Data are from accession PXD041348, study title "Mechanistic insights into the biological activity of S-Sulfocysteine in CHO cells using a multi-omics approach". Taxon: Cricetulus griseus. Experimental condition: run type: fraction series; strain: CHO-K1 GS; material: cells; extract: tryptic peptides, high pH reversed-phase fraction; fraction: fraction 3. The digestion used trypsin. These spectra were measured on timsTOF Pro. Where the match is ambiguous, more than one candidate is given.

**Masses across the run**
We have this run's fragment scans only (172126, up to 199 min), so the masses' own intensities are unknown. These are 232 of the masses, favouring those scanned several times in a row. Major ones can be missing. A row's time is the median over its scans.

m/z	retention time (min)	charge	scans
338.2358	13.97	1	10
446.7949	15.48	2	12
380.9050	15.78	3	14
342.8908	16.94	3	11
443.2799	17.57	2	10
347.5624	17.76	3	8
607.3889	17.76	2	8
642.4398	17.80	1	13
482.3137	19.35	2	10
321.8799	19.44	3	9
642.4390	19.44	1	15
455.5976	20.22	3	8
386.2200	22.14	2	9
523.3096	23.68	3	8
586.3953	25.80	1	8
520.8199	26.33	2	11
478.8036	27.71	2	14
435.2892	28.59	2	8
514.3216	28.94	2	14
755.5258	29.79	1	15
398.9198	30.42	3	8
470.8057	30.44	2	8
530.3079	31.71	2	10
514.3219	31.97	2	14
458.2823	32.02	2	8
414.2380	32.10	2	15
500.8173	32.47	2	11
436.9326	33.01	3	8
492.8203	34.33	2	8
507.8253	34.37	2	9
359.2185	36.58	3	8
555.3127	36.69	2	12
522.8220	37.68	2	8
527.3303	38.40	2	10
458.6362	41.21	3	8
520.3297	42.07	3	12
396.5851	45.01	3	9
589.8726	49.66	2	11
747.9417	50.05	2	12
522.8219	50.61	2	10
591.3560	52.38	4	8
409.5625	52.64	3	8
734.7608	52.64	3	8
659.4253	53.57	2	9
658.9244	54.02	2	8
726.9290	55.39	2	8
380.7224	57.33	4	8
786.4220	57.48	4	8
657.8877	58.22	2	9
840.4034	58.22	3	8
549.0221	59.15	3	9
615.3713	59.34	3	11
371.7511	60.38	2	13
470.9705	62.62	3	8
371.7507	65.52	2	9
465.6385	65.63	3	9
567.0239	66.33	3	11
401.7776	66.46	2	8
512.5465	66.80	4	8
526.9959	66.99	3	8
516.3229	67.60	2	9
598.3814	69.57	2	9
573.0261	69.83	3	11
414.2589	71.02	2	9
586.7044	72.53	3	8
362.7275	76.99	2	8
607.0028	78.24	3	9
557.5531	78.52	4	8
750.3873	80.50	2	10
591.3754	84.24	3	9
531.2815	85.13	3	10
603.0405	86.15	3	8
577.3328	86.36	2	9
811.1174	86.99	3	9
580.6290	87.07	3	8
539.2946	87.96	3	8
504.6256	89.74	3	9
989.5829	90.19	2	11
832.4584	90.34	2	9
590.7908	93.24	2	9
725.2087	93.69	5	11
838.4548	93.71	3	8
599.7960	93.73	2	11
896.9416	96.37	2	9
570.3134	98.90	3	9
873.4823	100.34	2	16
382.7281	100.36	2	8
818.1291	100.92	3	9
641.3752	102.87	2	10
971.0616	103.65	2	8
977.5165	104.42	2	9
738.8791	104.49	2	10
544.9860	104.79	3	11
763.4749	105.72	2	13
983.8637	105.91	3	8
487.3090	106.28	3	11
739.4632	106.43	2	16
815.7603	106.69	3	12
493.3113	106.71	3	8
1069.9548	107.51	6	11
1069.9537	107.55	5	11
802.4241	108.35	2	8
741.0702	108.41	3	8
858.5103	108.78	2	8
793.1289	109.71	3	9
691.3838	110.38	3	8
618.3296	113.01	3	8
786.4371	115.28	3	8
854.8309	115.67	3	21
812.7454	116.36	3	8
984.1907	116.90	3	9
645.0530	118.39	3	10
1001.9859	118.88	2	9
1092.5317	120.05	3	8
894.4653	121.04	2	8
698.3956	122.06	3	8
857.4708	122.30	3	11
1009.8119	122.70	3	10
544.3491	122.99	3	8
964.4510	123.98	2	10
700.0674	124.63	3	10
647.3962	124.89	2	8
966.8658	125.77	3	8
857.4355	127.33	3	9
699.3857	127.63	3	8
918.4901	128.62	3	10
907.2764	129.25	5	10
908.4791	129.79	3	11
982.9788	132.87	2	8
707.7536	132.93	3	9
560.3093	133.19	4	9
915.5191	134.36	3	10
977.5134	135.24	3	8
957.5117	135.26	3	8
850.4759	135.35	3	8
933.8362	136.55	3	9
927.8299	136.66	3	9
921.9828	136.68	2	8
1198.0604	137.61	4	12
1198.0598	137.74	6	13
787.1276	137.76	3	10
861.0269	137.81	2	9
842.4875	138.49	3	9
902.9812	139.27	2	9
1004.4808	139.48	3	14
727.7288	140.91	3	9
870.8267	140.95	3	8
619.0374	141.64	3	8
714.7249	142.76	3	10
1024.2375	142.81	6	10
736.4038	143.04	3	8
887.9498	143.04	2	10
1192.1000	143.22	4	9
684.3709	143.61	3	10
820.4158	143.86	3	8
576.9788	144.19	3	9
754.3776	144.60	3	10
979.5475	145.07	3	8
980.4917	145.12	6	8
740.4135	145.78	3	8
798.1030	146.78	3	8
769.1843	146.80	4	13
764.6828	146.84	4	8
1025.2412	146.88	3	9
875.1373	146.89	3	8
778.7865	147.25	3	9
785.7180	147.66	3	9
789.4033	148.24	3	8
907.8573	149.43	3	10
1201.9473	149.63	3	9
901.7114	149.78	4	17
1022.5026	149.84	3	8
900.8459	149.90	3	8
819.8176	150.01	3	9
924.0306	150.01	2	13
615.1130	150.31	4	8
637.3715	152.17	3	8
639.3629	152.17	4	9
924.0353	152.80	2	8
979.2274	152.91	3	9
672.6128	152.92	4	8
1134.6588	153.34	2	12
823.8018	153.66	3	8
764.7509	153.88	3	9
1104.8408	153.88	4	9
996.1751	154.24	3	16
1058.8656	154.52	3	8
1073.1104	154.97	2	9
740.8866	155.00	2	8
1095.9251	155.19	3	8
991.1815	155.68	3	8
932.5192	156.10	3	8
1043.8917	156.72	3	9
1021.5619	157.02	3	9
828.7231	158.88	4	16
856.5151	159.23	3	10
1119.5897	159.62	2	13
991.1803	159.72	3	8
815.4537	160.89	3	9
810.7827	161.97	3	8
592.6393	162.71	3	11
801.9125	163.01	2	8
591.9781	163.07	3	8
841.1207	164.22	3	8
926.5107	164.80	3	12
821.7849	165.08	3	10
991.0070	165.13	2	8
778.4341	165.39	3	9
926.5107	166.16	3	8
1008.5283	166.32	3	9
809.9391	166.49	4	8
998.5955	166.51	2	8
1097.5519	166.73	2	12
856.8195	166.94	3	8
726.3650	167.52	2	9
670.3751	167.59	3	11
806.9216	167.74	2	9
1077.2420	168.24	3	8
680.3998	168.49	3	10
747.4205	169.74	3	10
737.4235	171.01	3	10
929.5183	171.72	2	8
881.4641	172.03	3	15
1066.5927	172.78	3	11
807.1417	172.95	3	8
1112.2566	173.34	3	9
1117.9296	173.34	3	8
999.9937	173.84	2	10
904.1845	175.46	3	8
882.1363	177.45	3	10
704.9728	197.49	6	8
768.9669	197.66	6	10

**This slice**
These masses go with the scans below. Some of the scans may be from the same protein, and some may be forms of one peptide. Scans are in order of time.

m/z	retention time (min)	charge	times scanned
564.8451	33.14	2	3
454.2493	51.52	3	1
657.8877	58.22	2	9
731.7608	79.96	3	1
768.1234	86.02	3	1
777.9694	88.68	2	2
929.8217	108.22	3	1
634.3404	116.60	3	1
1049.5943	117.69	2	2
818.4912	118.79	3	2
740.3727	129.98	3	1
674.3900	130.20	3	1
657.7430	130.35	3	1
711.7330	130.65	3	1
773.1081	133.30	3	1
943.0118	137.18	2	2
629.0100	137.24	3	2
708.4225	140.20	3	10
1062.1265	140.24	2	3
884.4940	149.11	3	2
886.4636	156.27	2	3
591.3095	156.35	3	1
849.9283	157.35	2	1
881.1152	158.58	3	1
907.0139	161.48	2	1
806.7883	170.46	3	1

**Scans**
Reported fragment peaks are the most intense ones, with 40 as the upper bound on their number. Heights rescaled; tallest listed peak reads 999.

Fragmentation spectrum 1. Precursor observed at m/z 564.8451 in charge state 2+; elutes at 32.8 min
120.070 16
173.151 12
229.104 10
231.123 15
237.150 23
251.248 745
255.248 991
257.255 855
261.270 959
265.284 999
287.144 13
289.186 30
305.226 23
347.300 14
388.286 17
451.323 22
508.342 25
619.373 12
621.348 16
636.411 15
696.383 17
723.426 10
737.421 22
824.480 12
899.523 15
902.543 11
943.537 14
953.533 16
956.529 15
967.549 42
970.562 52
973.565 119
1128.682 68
ID: unassigned

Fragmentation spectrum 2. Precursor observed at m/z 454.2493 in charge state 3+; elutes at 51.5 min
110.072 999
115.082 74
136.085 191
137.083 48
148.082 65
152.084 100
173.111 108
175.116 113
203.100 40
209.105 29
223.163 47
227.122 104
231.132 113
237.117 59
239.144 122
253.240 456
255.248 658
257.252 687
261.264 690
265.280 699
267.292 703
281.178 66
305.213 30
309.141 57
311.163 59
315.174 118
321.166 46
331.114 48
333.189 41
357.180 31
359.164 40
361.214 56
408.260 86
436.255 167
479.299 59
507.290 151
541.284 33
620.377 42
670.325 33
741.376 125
ID: [TMTpro]-MALAEAHSAR
Probability: 99%
Protein: UHRF1-binding protein 1-like isoform X1 (Uhrf1bp1l, A0A9J7F653)
Interpreted peaks:
175.12,y(1)
333.19,y(3)
541.28,y(5)
670.33,y(6)
741.38,y(7)
436.26,b(1)
507.29,b(2)
620.38,b(3)
315.17,y(3)-H2O
408.26,a(1)
479.30,a(2)
110.07,immonium H
305.21,intact tag

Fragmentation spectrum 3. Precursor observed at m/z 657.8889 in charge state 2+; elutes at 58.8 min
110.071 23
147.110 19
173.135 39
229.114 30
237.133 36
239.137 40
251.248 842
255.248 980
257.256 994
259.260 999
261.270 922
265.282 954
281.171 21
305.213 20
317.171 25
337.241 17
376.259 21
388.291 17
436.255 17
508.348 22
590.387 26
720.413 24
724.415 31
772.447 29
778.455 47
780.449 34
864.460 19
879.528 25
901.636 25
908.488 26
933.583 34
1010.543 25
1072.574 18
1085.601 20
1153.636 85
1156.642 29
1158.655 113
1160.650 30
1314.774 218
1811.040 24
ID: [TMTpro]-MVGQSGK[TMTpro]
Probability: 90%
Protein: Protein-L-isoaspartate O-methyltransferase (H671_2g5640, A0A061IK25)
Interpreted peaks:
508.35,y(2)
780.45,y(5)
879.53,y(6)
436.26,b(1)
720.41,b(4)
864.46,b(6)
1314.77,precursor

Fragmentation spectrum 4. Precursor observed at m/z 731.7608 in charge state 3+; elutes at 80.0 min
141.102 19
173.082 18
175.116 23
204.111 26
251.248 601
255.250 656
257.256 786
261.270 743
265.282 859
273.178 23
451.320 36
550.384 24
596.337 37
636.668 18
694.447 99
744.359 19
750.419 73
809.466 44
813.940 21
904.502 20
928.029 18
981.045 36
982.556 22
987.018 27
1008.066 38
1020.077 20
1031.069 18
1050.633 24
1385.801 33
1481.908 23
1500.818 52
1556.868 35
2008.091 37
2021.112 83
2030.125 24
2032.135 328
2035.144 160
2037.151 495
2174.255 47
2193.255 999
ID: [TMTpro]-QYDK[TMTpro]LQDGSVK[TMTpro]
Probability: 90%
Protein: Protein-L-isoaspartate O-methyltransferase (H671_2g5640, A0A061IK25)
Interpreted peaks:
451.32,y(1)
550.38,y(2)
694.45,y(4)
809.47,y(5)
596.34,b(2)
750.42,b(7)^2+
1556.87,b(8)
813.94,b(9)-NH3^2+

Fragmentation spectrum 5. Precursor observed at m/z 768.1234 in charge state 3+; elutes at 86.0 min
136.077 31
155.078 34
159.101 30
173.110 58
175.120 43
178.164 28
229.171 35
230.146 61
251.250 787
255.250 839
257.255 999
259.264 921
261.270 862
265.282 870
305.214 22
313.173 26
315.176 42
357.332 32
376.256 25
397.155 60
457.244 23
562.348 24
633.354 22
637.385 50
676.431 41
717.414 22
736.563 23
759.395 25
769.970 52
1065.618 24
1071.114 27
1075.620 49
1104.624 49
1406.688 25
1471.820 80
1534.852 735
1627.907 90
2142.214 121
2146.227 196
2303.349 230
ID: [TMTpro]-AVSISVQDK[TMTpro]EGEK[TMTpro]
Probability: 90%
Protein: Putative UPF0368 protein Cxorf26 like protein (H671_xg20247, A0A061HUS1)
Interpreted peaks:
637.39,y(3)
1627.91,y(9)
376.26,b(1)
562.35,b(3)
1104.62,b(8)
305.21,intact tag

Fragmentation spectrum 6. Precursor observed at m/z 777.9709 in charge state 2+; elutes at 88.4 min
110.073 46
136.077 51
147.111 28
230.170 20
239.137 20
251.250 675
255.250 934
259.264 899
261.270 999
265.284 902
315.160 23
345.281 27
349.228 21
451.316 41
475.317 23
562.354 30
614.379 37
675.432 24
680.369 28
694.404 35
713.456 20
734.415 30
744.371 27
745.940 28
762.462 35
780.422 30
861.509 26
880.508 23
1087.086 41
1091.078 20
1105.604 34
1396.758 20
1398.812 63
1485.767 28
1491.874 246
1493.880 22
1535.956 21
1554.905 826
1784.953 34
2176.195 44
ID: [TMTpro]-AVSISVQDK[TMTpro]
Probability: 90%
Protein: Putative UPF0368 protein Cxorf26 like protein (H671_xg20247, A0A061HUS1)
Interpreted peaks:
451.32,y(1)
694.40,y(3)
880.51,y(5)
475.32,b(2)
562.35,b(3)
675.43,b(4)
762.46,b(5)

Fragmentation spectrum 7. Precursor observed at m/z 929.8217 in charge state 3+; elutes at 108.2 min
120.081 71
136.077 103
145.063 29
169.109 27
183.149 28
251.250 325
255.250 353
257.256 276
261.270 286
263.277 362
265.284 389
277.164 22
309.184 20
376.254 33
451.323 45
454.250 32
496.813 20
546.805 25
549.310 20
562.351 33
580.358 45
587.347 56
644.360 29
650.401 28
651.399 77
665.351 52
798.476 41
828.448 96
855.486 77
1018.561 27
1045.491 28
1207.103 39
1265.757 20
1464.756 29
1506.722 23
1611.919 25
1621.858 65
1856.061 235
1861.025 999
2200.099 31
ID: [TMTpro]-APNGPSPIATASGQSEYGFAEK[TMTpro]
Probability: 99%
Protein: UHRF1-binding protein 1-like isoform X1 (Uhrf1bp1l, A0A9J7F653)
Interpreted peaks:
451.32,y(1)
580.36,y(2)
651.40,y(3)
798.48,y(4)
855.49,y(5)
1018.56,y(6)
1506.72,y(11)
376.25,b(1)
587.35,b(3)
644.36,b(4)
828.45,b(6)
562.35,y(2)-H2O
120.08,immonium F
136.08,immonium Y

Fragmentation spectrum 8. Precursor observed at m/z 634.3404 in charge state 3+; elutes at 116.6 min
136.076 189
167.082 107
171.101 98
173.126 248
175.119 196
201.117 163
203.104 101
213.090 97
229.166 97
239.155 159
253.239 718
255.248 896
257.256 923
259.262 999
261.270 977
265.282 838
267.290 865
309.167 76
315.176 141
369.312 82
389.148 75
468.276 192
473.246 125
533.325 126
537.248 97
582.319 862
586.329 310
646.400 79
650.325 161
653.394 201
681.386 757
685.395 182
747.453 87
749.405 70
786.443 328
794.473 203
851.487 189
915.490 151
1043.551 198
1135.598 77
ID: [TMTpro]-YNVLGAETVLSQM[Oxidation]R
Probability: 99%
Protein: Heterogeneous nuclear ribonucleoprotein U-like protein 2 (Hnrnpul2, A0A8C2MC73)
Interpreted peaks:
175.12,y(1)
537.25,y(4)
650.33,y(5)
749.41,y(6)
468.28,b(1)
582.32,b(2)
681.39,b(3)
794.47,b(4)
851.49,b(5)
473.25,y(4)-CH4SO
586.33,y(5)-CH4SO
685.40,y(6)-CH4SO
786.44,y(7)-CH4SO
915.49,y(8)-CH4SO
1043.55,y(10)-CH4SO
1135.60,b(8)-NH3
653.39,a(3)
136.08,immonium Y

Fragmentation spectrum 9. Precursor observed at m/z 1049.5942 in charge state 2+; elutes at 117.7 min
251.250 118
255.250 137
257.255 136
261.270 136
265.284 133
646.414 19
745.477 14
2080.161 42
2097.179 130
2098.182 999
ID: [TMTpro]-DLLVQQASQC[Carbamidomethyl]LSK[TMTpro]
Probability: 60%
Protein: Heterogeneous nuclear ribonucleoprotein U-like protein 2 (Hnrnpul2, A0A8C2MC73), if the peptide is right
Interpreted peaks:
646.41,b(3)
745.48,b(4)
2098.18,precursor

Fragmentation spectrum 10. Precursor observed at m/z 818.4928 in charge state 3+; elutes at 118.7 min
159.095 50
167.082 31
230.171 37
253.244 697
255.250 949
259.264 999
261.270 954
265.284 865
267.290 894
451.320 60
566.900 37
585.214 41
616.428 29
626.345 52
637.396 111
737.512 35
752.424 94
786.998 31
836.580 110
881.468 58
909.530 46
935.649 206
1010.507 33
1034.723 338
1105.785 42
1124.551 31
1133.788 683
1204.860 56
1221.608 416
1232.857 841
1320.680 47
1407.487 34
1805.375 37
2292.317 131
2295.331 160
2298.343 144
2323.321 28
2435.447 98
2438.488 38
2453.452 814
ID: [TMTpro]-K[TMTpro]VVVVVPNEEDWK[TMTpro]
Probability: 99%
Protein: Heterogeneous nuclear ribonucleoprotein U-like protein 2 (Hnrnpul2, A0A8C2MC73)
Interpreted peaks:
451.32,y(1)
637.40,y(2)
752.42,y(3)
881.47,y(4)
1010.51,y(5)
1124.55,y(6)
1221.61,y(7)
1320.68,y(8)
737.51,b(1)
836.58,b(2)
935.65,b(3)
1034.72,b(4)
1133.79,b(5)
1232.86,b(6)
787.00,b(9)^2+
1105.79,a(5)
1204.86,a(6)
2453.45,precursor
585.21,int PNEED

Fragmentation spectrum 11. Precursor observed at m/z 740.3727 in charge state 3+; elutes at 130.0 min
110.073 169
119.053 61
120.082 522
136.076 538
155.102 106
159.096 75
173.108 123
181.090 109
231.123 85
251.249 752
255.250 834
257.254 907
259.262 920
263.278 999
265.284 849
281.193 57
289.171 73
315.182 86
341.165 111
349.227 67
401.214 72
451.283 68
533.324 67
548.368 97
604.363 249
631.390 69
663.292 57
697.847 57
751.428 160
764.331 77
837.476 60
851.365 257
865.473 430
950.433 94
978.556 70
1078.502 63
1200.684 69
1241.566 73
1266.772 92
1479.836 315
ID: [TMTpro]-LADFNIYQVSTAEQC[Carbamidomethyl]R
Probability: 99%
Protein: UHRF1-binding protein 1-like isoform X1 (Uhrf1bp1l, A0A9J7F653)
Interpreted peaks:
663.29,y(5)
764.33,y(6)
851.37,y(7)
950.43,y(8)
1078.50,y(9)
1241.57,y(10)
604.36,b(3)
751.43,b(4)
865.47,b(5)
978.56,b(6)
837.48,a(5)
120.08,immonium F
136.08,immonium Y

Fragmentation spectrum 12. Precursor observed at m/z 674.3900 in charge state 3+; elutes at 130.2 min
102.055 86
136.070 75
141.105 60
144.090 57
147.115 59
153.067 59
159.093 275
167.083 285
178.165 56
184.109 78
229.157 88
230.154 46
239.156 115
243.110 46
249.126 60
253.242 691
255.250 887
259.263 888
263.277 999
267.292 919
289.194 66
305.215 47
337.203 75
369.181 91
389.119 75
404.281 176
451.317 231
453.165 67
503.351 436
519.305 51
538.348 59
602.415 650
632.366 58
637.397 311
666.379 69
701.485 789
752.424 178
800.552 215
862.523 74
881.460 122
Against scan 10, this peptide measures about 432.31 Da lighter. Recurring here: scan 10's y(1), y(2), y(3) and y(4). Shifted by that mass: that scan's b(2) to 404.28 (b(1) here), b(3) to 503.35 (b(2) here), b(4) to 602.42 (b(3) here), b(5) to 701.49 (b(4) here), b(6) to 800.55 (b(5) here).
ID: [TMTpro]-VVVVVPNEEDWK[TMTpro]
Probability: 99%
Protein: Heterogeneous nuclear ribonucleoprotein U-like protein 2 (Hnrnpul2, A0A8C2MC73)
Interpreted peaks:
451.32,y(1)
637.40,y(2)
752.42,y(3)
881.46,y(4)
404.28,b(1)
503.35,b(2)
602.42,b(3)
701.49,b(4)
800.55,b(5)
102.06,immonium E
159.09,immonium W
305.22,intact tag

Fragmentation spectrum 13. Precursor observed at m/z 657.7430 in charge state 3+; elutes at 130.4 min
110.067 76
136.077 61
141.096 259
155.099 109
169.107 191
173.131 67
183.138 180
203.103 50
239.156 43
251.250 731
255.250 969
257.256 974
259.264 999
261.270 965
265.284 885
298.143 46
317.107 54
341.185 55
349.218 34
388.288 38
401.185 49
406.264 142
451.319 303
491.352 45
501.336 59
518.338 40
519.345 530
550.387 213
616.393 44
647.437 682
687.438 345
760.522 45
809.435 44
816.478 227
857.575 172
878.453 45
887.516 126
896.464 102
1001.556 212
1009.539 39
ID: [TMTpro]-TIPAEANIPIPVK[TMTpro]
Probability: 99%
Protein: Peptidylglycine alpha-amidating monooxygenase (Pam, A0A8C2LX73)
Interpreted peaks:
451.32,y(1)
550.39,y(2)
647.44,y(3)
760.52,y(4)
857.58,y(5)
406.26,b(1)
519.35,b(2)
616.39,b(3)
687.44,b(4)
816.48,b(5)
887.52,b(6)
1001.56,b(7)
501.34,b(2)-H2O
491.35,a(2)

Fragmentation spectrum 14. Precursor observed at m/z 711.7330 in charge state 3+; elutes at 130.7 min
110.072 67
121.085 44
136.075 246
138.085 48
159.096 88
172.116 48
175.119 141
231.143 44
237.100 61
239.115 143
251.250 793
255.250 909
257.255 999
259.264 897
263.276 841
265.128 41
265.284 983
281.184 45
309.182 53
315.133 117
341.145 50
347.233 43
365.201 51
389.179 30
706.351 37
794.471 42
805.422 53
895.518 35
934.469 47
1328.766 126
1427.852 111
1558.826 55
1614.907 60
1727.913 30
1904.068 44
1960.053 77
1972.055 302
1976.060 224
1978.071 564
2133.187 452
ID: [TMTpro]-TDK[TMTpro]VFEVMLATDR
Probability: 90%
Protein: Protein-L-isoaspartate O-methyltransferase (H671_2g5640, A0A061IK25)
Interpreted peaks:
175.12,y(1)
706.35,y(6)
805.42,y(7)
934.47,y(8)
1727.91,y(12)
1328.77,b(6)
1427.85,b(7)
2133.19,precursor

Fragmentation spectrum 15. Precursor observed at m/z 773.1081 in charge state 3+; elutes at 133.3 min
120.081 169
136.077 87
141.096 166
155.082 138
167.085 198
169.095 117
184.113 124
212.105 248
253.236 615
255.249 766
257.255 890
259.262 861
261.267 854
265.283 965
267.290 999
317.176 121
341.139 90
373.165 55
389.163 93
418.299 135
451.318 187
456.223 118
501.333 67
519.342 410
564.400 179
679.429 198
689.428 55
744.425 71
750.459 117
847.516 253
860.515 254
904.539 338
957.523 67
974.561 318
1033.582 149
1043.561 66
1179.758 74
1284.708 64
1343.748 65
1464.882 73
ID: [TMTpro]-LTPPFNPNVEGPADLK[TMTpro]
Probability: 99%
Protein: non-specific serine/threonine protein kinase (Sgk2, A0A9J7G8N4)
Interpreted peaks:
451.32,y(1)
564.40,y(2)
679.43,y(3)
750.46,y(4)
847.52,y(5)
904.54,y(6)
1033.58,y(7)
1343.75,y(10)
418.30,b(1)
519.34,b(2)
860.52,b(5)
974.56,b(6)
1284.71,b(9)
501.33,b(2)-H2O
957.52,b(6)-NH3
456.22,int PPFN
120.08,immonium F

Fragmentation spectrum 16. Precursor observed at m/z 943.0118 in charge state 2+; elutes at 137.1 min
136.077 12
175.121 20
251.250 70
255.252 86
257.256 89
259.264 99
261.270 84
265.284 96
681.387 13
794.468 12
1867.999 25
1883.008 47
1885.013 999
Relative to scan 8, this peptide measures about 15.99 Da lighter. The peaks in common include scan 8's b(3), b(4) and y(1).
ID: [TMTpro]-YNVLGAETVLSQMR
Probability: 60%
Protein: Heterogeneous nuclear ribonucleoprotein U-like protein 2 (Hnrnpul2, A0A8C2MC73), if the peptide is right
Interpreted peaks:
175.12,y(1)
681.39,b(3)
794.47,b(4)
1885.01,precursor
136.08,immonium Y

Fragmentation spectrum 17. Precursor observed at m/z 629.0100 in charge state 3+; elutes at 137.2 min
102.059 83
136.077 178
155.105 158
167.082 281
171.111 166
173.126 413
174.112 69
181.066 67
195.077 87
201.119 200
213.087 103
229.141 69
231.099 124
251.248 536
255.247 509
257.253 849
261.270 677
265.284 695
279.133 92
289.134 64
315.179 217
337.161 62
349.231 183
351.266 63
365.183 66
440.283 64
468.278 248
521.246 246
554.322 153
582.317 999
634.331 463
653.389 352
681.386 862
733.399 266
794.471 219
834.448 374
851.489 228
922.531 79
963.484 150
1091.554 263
Relative to scan 8, the neutral mass is about 15.99 Da lighter. Recurring here: scan 8's b(1), b(2), b(3), b(4) and b(5). Moved by the same mass: that scan's y(4) to 521.25, y(5) to 634.33, y(6) to 733.40.
ID: [TMTpro]-YNVLGAETVLSQMR
Probability: 99%
Protein: Heterogeneous nuclear ribonucleoprotein U-like protein 2 (Hnrnpul2, A0A8C2MC73)
Interpreted peaks:
521.25,y(4)
634.33,y(5)
733.40,y(6)
834.45,y(7)
963.48,y(8)
1091.55,y(10)
468.28,b(1)
582.32,b(2)
681.39,b(3)
794.47,b(4)
851.49,b(5)
922.53,b(6)
289.13,y(2)-NH3
440.28,a(1)
554.32,a(2)
653.39,a(3)
171.11,int LG
136.08,immonium Y

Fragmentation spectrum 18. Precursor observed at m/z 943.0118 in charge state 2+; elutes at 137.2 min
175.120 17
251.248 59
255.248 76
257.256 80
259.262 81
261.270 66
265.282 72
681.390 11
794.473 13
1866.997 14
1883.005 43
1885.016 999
Compared with scan 8, this peptide measures about 15.99 Da lighter. Shared peaks include that scan's b(3), b(4) and y(1).
ID: [TMTpro]-YNVLGAETVLSQMR
Probability: 60%
Protein: Heterogeneous nuclear ribonucleoprotein U-like protein 2 (Hnrnpul2, A0A8C2MC73), if the peptide is right
Interpreted peaks:
175.12,y(1)
681.39,b(3)
794.47,b(4)
1885.02,precursor

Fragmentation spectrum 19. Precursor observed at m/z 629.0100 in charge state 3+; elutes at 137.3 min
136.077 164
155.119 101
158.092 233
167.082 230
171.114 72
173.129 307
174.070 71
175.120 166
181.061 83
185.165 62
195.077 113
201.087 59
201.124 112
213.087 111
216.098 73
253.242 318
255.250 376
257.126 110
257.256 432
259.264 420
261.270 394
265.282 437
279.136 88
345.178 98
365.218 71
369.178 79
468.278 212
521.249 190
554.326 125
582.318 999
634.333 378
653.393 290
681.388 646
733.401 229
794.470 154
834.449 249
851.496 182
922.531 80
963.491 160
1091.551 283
The same precursor as scan 17 and at about the same time. Recurring here: that scan's b(5), b(6), y(4), y(5), y(6), y(7), y(8) and y(10).
ID: [TMTpro]-YNVLGAETVLSQMR
Probability: 99%
Protein: Heterogeneous nuclear ribonucleoprotein U-like protein 2 (Hnrnpul2, A0A8C2MC73)
Interpreted peaks:
175.12,y(1)
521.25,y(4)
634.33,y(5)
733.40,y(6)
834.45,y(7)
963.49,y(8)
1091.55,y(10)
468.28,b(1)
582.32,b(2)
681.39,b(3)
794.47,b(4)
851.50,b(5)
922.53,b(6)
158.09,y(1)-NH3
554.33,a(2)
653.39,a(3)
171.11,int LG
173.13,int TV-CO
201.09,int AE
201.12,int TV
216.10,int SQ
136.08,immonium Y

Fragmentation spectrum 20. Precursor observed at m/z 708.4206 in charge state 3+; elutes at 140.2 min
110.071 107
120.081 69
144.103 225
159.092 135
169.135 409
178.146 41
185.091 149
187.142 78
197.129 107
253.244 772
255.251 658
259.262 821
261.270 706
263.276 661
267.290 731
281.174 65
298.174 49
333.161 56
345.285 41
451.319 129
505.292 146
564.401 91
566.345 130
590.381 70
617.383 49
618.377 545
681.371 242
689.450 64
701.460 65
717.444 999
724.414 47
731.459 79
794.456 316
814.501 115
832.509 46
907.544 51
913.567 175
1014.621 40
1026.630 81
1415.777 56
ID: [TMTpro]-AEIVPVTTTILDDK[TMTpro]
Probability: 99%
Protein: LOW QUALITY PROTEIN: 3-ketoacyl-CoA thiolase B, peroxisomal isoform X2 (LOC100754813, A0A9J7G0A4)
Interpreted peaks:
451.32,y(1)
566.35,y(2)
681.37,y(3)
794.46,y(4)
907.54,y(5)
505.29,b(2)
618.38,b(3)
717.44,b(4)
814.50,b(5)
913.57,b(6)
1014.62,b(7)
590.38,a(3)
689.45,a(4)
298.17,int PVT

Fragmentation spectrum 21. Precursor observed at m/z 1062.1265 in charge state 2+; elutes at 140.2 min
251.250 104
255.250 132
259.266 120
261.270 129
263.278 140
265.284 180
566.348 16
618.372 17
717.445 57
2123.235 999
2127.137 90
Same neutral mass as scan 20, at another charge and at about the same time. Shared peaks include scan 20's b(3), b(4) and y(2).
ID: [TMTpro]-AEIVPVTTTILDDK[TMTpro]
Probability: 60%
Protein: LOW QUALITY PROTEIN: 3-ketoacyl-CoA thiolase B, peroxisomal isoform X2 (LOC100754813, A0A9J7G0A4), if the peptide is right
Interpreted peaks:
566.35,y(2)
618.37,b(3)
717.45,b(4)
2123.24,precursor

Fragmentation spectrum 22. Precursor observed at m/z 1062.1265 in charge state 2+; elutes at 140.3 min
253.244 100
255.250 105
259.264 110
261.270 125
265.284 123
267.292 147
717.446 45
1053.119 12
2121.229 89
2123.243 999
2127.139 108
ID: [TMTpro]-AEIVPVTTTILDDK[TMTpro]
Probability: 60%
Protein: LOW QUALITY PROTEIN: 3-ketoacyl-CoA thiolase B, peroxisomal isoform X2 (LOC100754813, A0A9J7G0A4), if the peptide is right
Interpreted peaks:
717.45,b(4)
1053.12,precursor-H2O^2+
2123.24,precursor

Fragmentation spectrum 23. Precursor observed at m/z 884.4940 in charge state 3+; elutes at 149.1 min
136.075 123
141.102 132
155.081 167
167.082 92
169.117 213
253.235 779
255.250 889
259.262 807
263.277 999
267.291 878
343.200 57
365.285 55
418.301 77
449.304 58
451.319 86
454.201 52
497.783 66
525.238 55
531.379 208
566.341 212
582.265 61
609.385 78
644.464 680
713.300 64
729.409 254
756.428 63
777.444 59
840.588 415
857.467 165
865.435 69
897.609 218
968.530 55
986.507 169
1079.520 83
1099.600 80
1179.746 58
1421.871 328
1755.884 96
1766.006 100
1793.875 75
ID: [TMTpro]-LILPVGPAGGNQMLEQYDK[TMTpro]
Probability: 99%
Protein: Protein-L-isoaspartate O-methyltransferase (H671_2g5640, A0A061IK25)
Interpreted peaks:
451.32,y(1)
566.34,y(2)
729.41,y(3)
857.47,y(4)
986.51,y(5)
1099.60,y(6)
418.30,b(1)
531.38,b(2)
644.46,b(3)
840.59,b(5)
897.61,b(6)
1179.75,b(10)
1793.88,y(14)-H2O
525.24,int PAGGNQ
136.08,immonium Y

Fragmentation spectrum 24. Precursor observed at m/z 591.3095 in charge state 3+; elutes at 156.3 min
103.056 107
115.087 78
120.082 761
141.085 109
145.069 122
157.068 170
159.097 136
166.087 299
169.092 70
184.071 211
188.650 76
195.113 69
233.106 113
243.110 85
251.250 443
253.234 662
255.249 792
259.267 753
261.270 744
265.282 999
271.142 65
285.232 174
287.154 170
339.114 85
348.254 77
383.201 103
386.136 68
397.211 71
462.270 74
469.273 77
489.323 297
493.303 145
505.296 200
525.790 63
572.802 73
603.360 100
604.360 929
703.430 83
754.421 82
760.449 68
ID: [TMTpro]-ALDVGSGSGILTAC[Carbamidomethyl]F
Probability: 45%
Protein: Protein-L-isoaspartate O-methyltransferase (H671_2g5640, A0A061IK25), if the peptide is right
Interpreted peaks:
166.09,y(1)
604.36,b(3)
703.43,b(4)
760.45,b(5)
348.25,a(1)
120.08,immonium F

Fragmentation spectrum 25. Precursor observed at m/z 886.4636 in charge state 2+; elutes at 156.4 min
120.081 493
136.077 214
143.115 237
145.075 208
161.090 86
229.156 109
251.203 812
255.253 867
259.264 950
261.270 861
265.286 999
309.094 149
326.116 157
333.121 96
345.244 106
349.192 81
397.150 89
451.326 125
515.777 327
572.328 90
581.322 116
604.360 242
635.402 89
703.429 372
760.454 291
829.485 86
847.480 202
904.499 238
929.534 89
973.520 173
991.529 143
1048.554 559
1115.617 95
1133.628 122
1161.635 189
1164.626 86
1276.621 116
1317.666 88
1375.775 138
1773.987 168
ID: [TMTpro]-ALDVGSGSGILTAC[Carbamidomethyl]F
Probability: 99%
Protein: Protein-L-isoaspartate O-methyltransferase (H671_2g5640, A0A061IK25)
Interpreted peaks:
326.12,y(2)
397.15,y(3)
604.36,b(3)
703.43,b(4)
760.45,b(5)
847.48,b(6)
904.50,b(7)
991.53,b(8)
1048.55,b(9)
1161.64,b(10)
1375.78,b(12)
973.52,b(8)-H2O
333.12,int TAC[Carbamidomethyl]
120.08,immonium F

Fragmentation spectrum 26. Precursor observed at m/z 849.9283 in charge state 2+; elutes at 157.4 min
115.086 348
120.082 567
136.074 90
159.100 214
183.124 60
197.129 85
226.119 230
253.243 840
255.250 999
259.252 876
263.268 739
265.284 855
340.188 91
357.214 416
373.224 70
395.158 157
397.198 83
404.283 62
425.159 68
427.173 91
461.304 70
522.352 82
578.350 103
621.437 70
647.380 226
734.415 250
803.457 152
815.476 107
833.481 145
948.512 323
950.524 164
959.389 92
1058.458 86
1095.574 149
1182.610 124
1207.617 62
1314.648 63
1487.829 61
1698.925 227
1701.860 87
ID: [TMTpro]-VGWSVDFSC[Carbamidomethyl]PQL
Probability: 99%
Protein: Heterogeneous nuclear ribonucleoprotein U-like protein 2 (Hnrnpul2, A0A8C2MC73)
Interpreted peaks:
357.21,y(3)
404.28,b(1)
461.30,b(2)
647.38,b(3)
734.42,b(4)
833.48,b(5)
948.51,b(6)
1095.57,b(7)
1182.61,b(8)
340.19,y(3)-NH3
815.48,b(5)-H2O
120.08,immonium F

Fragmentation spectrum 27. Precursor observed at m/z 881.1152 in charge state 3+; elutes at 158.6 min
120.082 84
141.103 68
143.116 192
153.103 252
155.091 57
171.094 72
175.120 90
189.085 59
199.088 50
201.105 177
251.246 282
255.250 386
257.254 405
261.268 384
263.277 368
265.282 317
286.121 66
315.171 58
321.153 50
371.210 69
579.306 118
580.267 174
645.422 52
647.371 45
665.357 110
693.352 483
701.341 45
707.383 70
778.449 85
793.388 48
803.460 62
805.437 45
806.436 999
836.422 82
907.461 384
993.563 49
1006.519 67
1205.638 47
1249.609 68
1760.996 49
ID: [TMTpro]-DC[Carbamidomethyl]LIPMGITSENVAEQFGISR
Probability: 90%
Protein: LOW QUALITY PROTEIN: 3-ketoacyl-CoA thiolase B, peroxisomal isoform X2 (LOC100754813, A0A9J7G0A4)
Interpreted peaks:
175.12,y(1)
707.38,y(6)
836.42,y(7)
907.46,y(8)
1006.52,y(9)
1249.61,y(11)
580.27,b(2)
693.35,b(3)
806.44,b(4)
665.36,a(3)
286.12,int PMG
120.08,immonium F

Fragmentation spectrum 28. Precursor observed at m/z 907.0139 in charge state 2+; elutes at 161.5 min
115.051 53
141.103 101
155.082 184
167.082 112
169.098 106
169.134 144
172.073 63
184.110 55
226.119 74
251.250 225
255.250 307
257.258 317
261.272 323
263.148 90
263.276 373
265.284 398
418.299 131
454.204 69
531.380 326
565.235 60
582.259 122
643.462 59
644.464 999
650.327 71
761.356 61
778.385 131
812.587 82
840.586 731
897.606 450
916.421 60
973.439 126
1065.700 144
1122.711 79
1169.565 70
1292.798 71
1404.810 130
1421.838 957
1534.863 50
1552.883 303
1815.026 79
Against scan 23, this peptide measures about 838.45 Da lighter. The peaks in common include scan 23's b(1), b(2), b(3), b(5) and b(6).
ID: [TMTpro]-LILPVGPAGGNQMLE
Probability: 99%
Protein: Protein-L-isoaspartate O-methyltransferase (H671_2g5640, A0A061IK25)
Interpreted peaks:
916.42,y(9)
973.44,y(10)
1169.57,y(12)
418.30,b(1)
531.38,b(2)
644.46,b(3)
840.59,b(5)
897.61,b(6)
1065.70,b(8)
1122.71,b(9)
1421.84,b(12)
1552.88,b(13)
1404.81,b(12)-NH3
1534.86,b(13)-H2O
812.59,a(5)
115.05,int GG
141.10,int PA-CO
155.08,int GP
169.10,int PA
172.07,int GN
226.12,int GPA

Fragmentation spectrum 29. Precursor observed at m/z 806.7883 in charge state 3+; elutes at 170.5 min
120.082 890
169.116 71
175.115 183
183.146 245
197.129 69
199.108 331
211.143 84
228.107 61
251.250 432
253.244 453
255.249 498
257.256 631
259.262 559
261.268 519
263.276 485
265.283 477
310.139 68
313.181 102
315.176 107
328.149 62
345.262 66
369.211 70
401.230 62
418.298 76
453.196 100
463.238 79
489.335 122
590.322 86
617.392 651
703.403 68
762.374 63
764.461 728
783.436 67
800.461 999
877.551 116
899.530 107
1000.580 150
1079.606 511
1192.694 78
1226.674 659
ID: [TMTpro]-IAQFLSDIPETVPLSTINR
Probability: 99%
Protein: LOW QUALITY PROTEIN: 3-ketoacyl-CoA thiolase B, peroxisomal isoform X2 (LOC100754813, A0A9J7G0A4)
Interpreted peaks:
590.32,y(5)
703.40,y(6)
800.46,y(7)
899.53,y(8)
1000.58,y(9)
1226.67,y(11)
418.30,b(1)
489.34,b(2)
617.39,b(3)
764.46,b(4)
877.55,b(5)
1079.61,b(7)
1192.69,b(8)
783.44,y(7)-NH3
197.13,int VP
211.14,int IP
310.14,int PET-H2O
328.15,int PET
120.08,immonium F

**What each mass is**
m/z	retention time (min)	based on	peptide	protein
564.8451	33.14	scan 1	unknown	-
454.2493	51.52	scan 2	[TMTpro]-MALAEAHSAR	Uhrf1bp1l
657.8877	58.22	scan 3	[TMTpro]-MVGQSGK[TMTpro]	Protein-L-isoaspartate O-methyltransferase (A0A061IK25)
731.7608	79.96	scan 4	[TMTpro]-QYDK[TMTpro]LQDGSVK[TMTpro]	Protein-L-isoaspartate O-methyltransferase (A0A061IK25)
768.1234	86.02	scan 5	[TMTpro]-AVSISVQDK[TMTpro]EGEK[TMTpro]	Putative UPF0368 protein Cxorf26 like protein (A0A061HUS1)
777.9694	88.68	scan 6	[TMTpro]-AVSISVQDK[TMTpro]	Putative UPF0368 protein Cxorf26 like protein (A0A061HUS1)
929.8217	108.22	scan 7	[TMTpro]-APNGPSPIATASGQSEYGFAEK[TMTpro]	Uhrf1bp1l
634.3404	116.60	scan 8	[TMTpro]-YNVLGAETVLSQM[Oxidation]R	Hnrnpul2
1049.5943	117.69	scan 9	[TMTpro]-DLLVQQASQC[Carbamidomethyl]LSK[TMTpro] (uncertain)	Hnrnpul2, if the peptide is right
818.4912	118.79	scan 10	[TMTpro]-K[TMTpro]VVVVVPNEEDWK[TMTpro]	Hnrnpul2
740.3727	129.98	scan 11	[TMTpro]-LADFNIYQVSTAEQC[Carbamidomethyl]R	Uhrf1bp1l
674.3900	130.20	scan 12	[TMTpro]-VVVVVPNEEDWK[TMTpro]	Hnrnpul2
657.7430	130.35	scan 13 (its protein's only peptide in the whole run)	[TMTpro]-TIPAEANIPIPVK[TMTpro]	Pam (rests on one peptide)
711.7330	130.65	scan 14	[TMTpro]-TDK[TMTpro]VFEVMLATDR	Protein-L-isoaspartate O-methyltransferase (A0A061IK25)
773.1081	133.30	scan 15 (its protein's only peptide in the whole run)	[TMTpro]-LTPPFNPNVEGPADLK[TMTpro]	Sgk2 (rests on one peptide)
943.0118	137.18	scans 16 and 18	[TMTpro]-YNVLGAETVLSQMR (uncertain)	Hnrnpul2, if the peptide is right
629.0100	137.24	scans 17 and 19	[TMTpro]-YNVLGAETVLSQMR	Hnrnpul2
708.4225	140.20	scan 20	[TMTpro]-AEIVPVTTTILDDK[TMTpro]	LOW QUALITY PROTEIN: 3-ketoacyl-CoA thiolase B, peroxisomal isoform X2 (A0A9J7G0A4)
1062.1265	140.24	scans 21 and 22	[TMTpro]-AEIVPVTTTILDDK[TMTpro] (uncertain)	LOW QUALITY PROTEIN: 3-ketoacyl-CoA thiolase B, peroxisomal isoform X2 (A0A9J7G0A4), if the peptide is right
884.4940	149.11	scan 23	[TMTpro]-LILPVGPAGGNQMLEQYDK[TMTpro]	Protein-L-isoaspartate O-methyltransferase (A0A061IK25)
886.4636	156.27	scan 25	[TMTpro]-ALDVGSGSGILTAC[Carbamidomethyl]F	Protein-L-isoaspartate O-methyltransferase (A0A061IK25)
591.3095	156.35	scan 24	[TMTpro]-ALDVGSGSGILTAC[Carbamidomethyl]F (only a guess)	Protein-L-isoaspartate O-methyltransferase (A0A061IK25), if the peptide is right
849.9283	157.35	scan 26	[TMTpro]-VGWSVDFSC[Carbamidomethyl]PQL	Hnrnpul2
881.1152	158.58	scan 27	[TMTpro]-DC[Carbamidomethyl]LIPMGITSENVAEQFGISR	LOW QUALITY PROTEIN: 3-ketoacyl-CoA thiolase B, peroxisomal isoform X2 (A0A9J7G0A4)
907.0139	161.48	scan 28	[TMTpro]-LILPVGPAGGNQMLE	Protein-L-isoaspartate O-methyltransferase (A0A061IK25)
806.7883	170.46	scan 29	[TMTpro]-IAQFLSDIPETVPLSTINR	LOW QUALITY PROTEIN: 3-ketoacyl-CoA thiolase B, peroxisomal isoform X2 (A0A9J7G0A4)

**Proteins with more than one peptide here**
- Scans 2, 7 and 11: 3 peptides of UHRF1-binding protein 1-like isoform X1 (Uhrf1bp1l, A0A9J7F653). These scans cover residues 99-120, 457-472 and 1432-1441 of its 1455 residues.
- Scans 3, 4, 14, 23, 25 and 28: 6 peptides of Protein-L-isoaspartate O-methyltransferase (H671_2g5640, A0A061IK25). These scans cover residues 85-97, 178-192, 195-201 and 275-300 of its 323 residues. Scan 24 may belong here too.
- Scans 5 and 6: 2 peptides of Putative UPF0368 protein Cxorf26 like protein (H671_xg20247, A0A061HUS1). These scans cover residues 157-169 of its 210 residues.
- Scans 8, 10, 12, 17, 19 and 26: 4 peptides of Heterogeneous nuclear ribonucleoprotein U-like protein 2 (Hnrnpul2, A0A8C2MC73). These scans cover residues 314-325, 479-492 and 556-568 of its 745 residues. Scans 9, 16 and 18 may belong here too.
- Scans 20, 27 and 29: 3 peptides of LOW QUALITY PROTEIN: 3-ketoacyl-CoA thiolase B, peroxisomal isoform X2 (LOC100754813, A0A9J7G0A4). These scans cover residues 103-121, 176-196 and 221-234 of its 424 residues. Scans 21 and 22 may belong here too.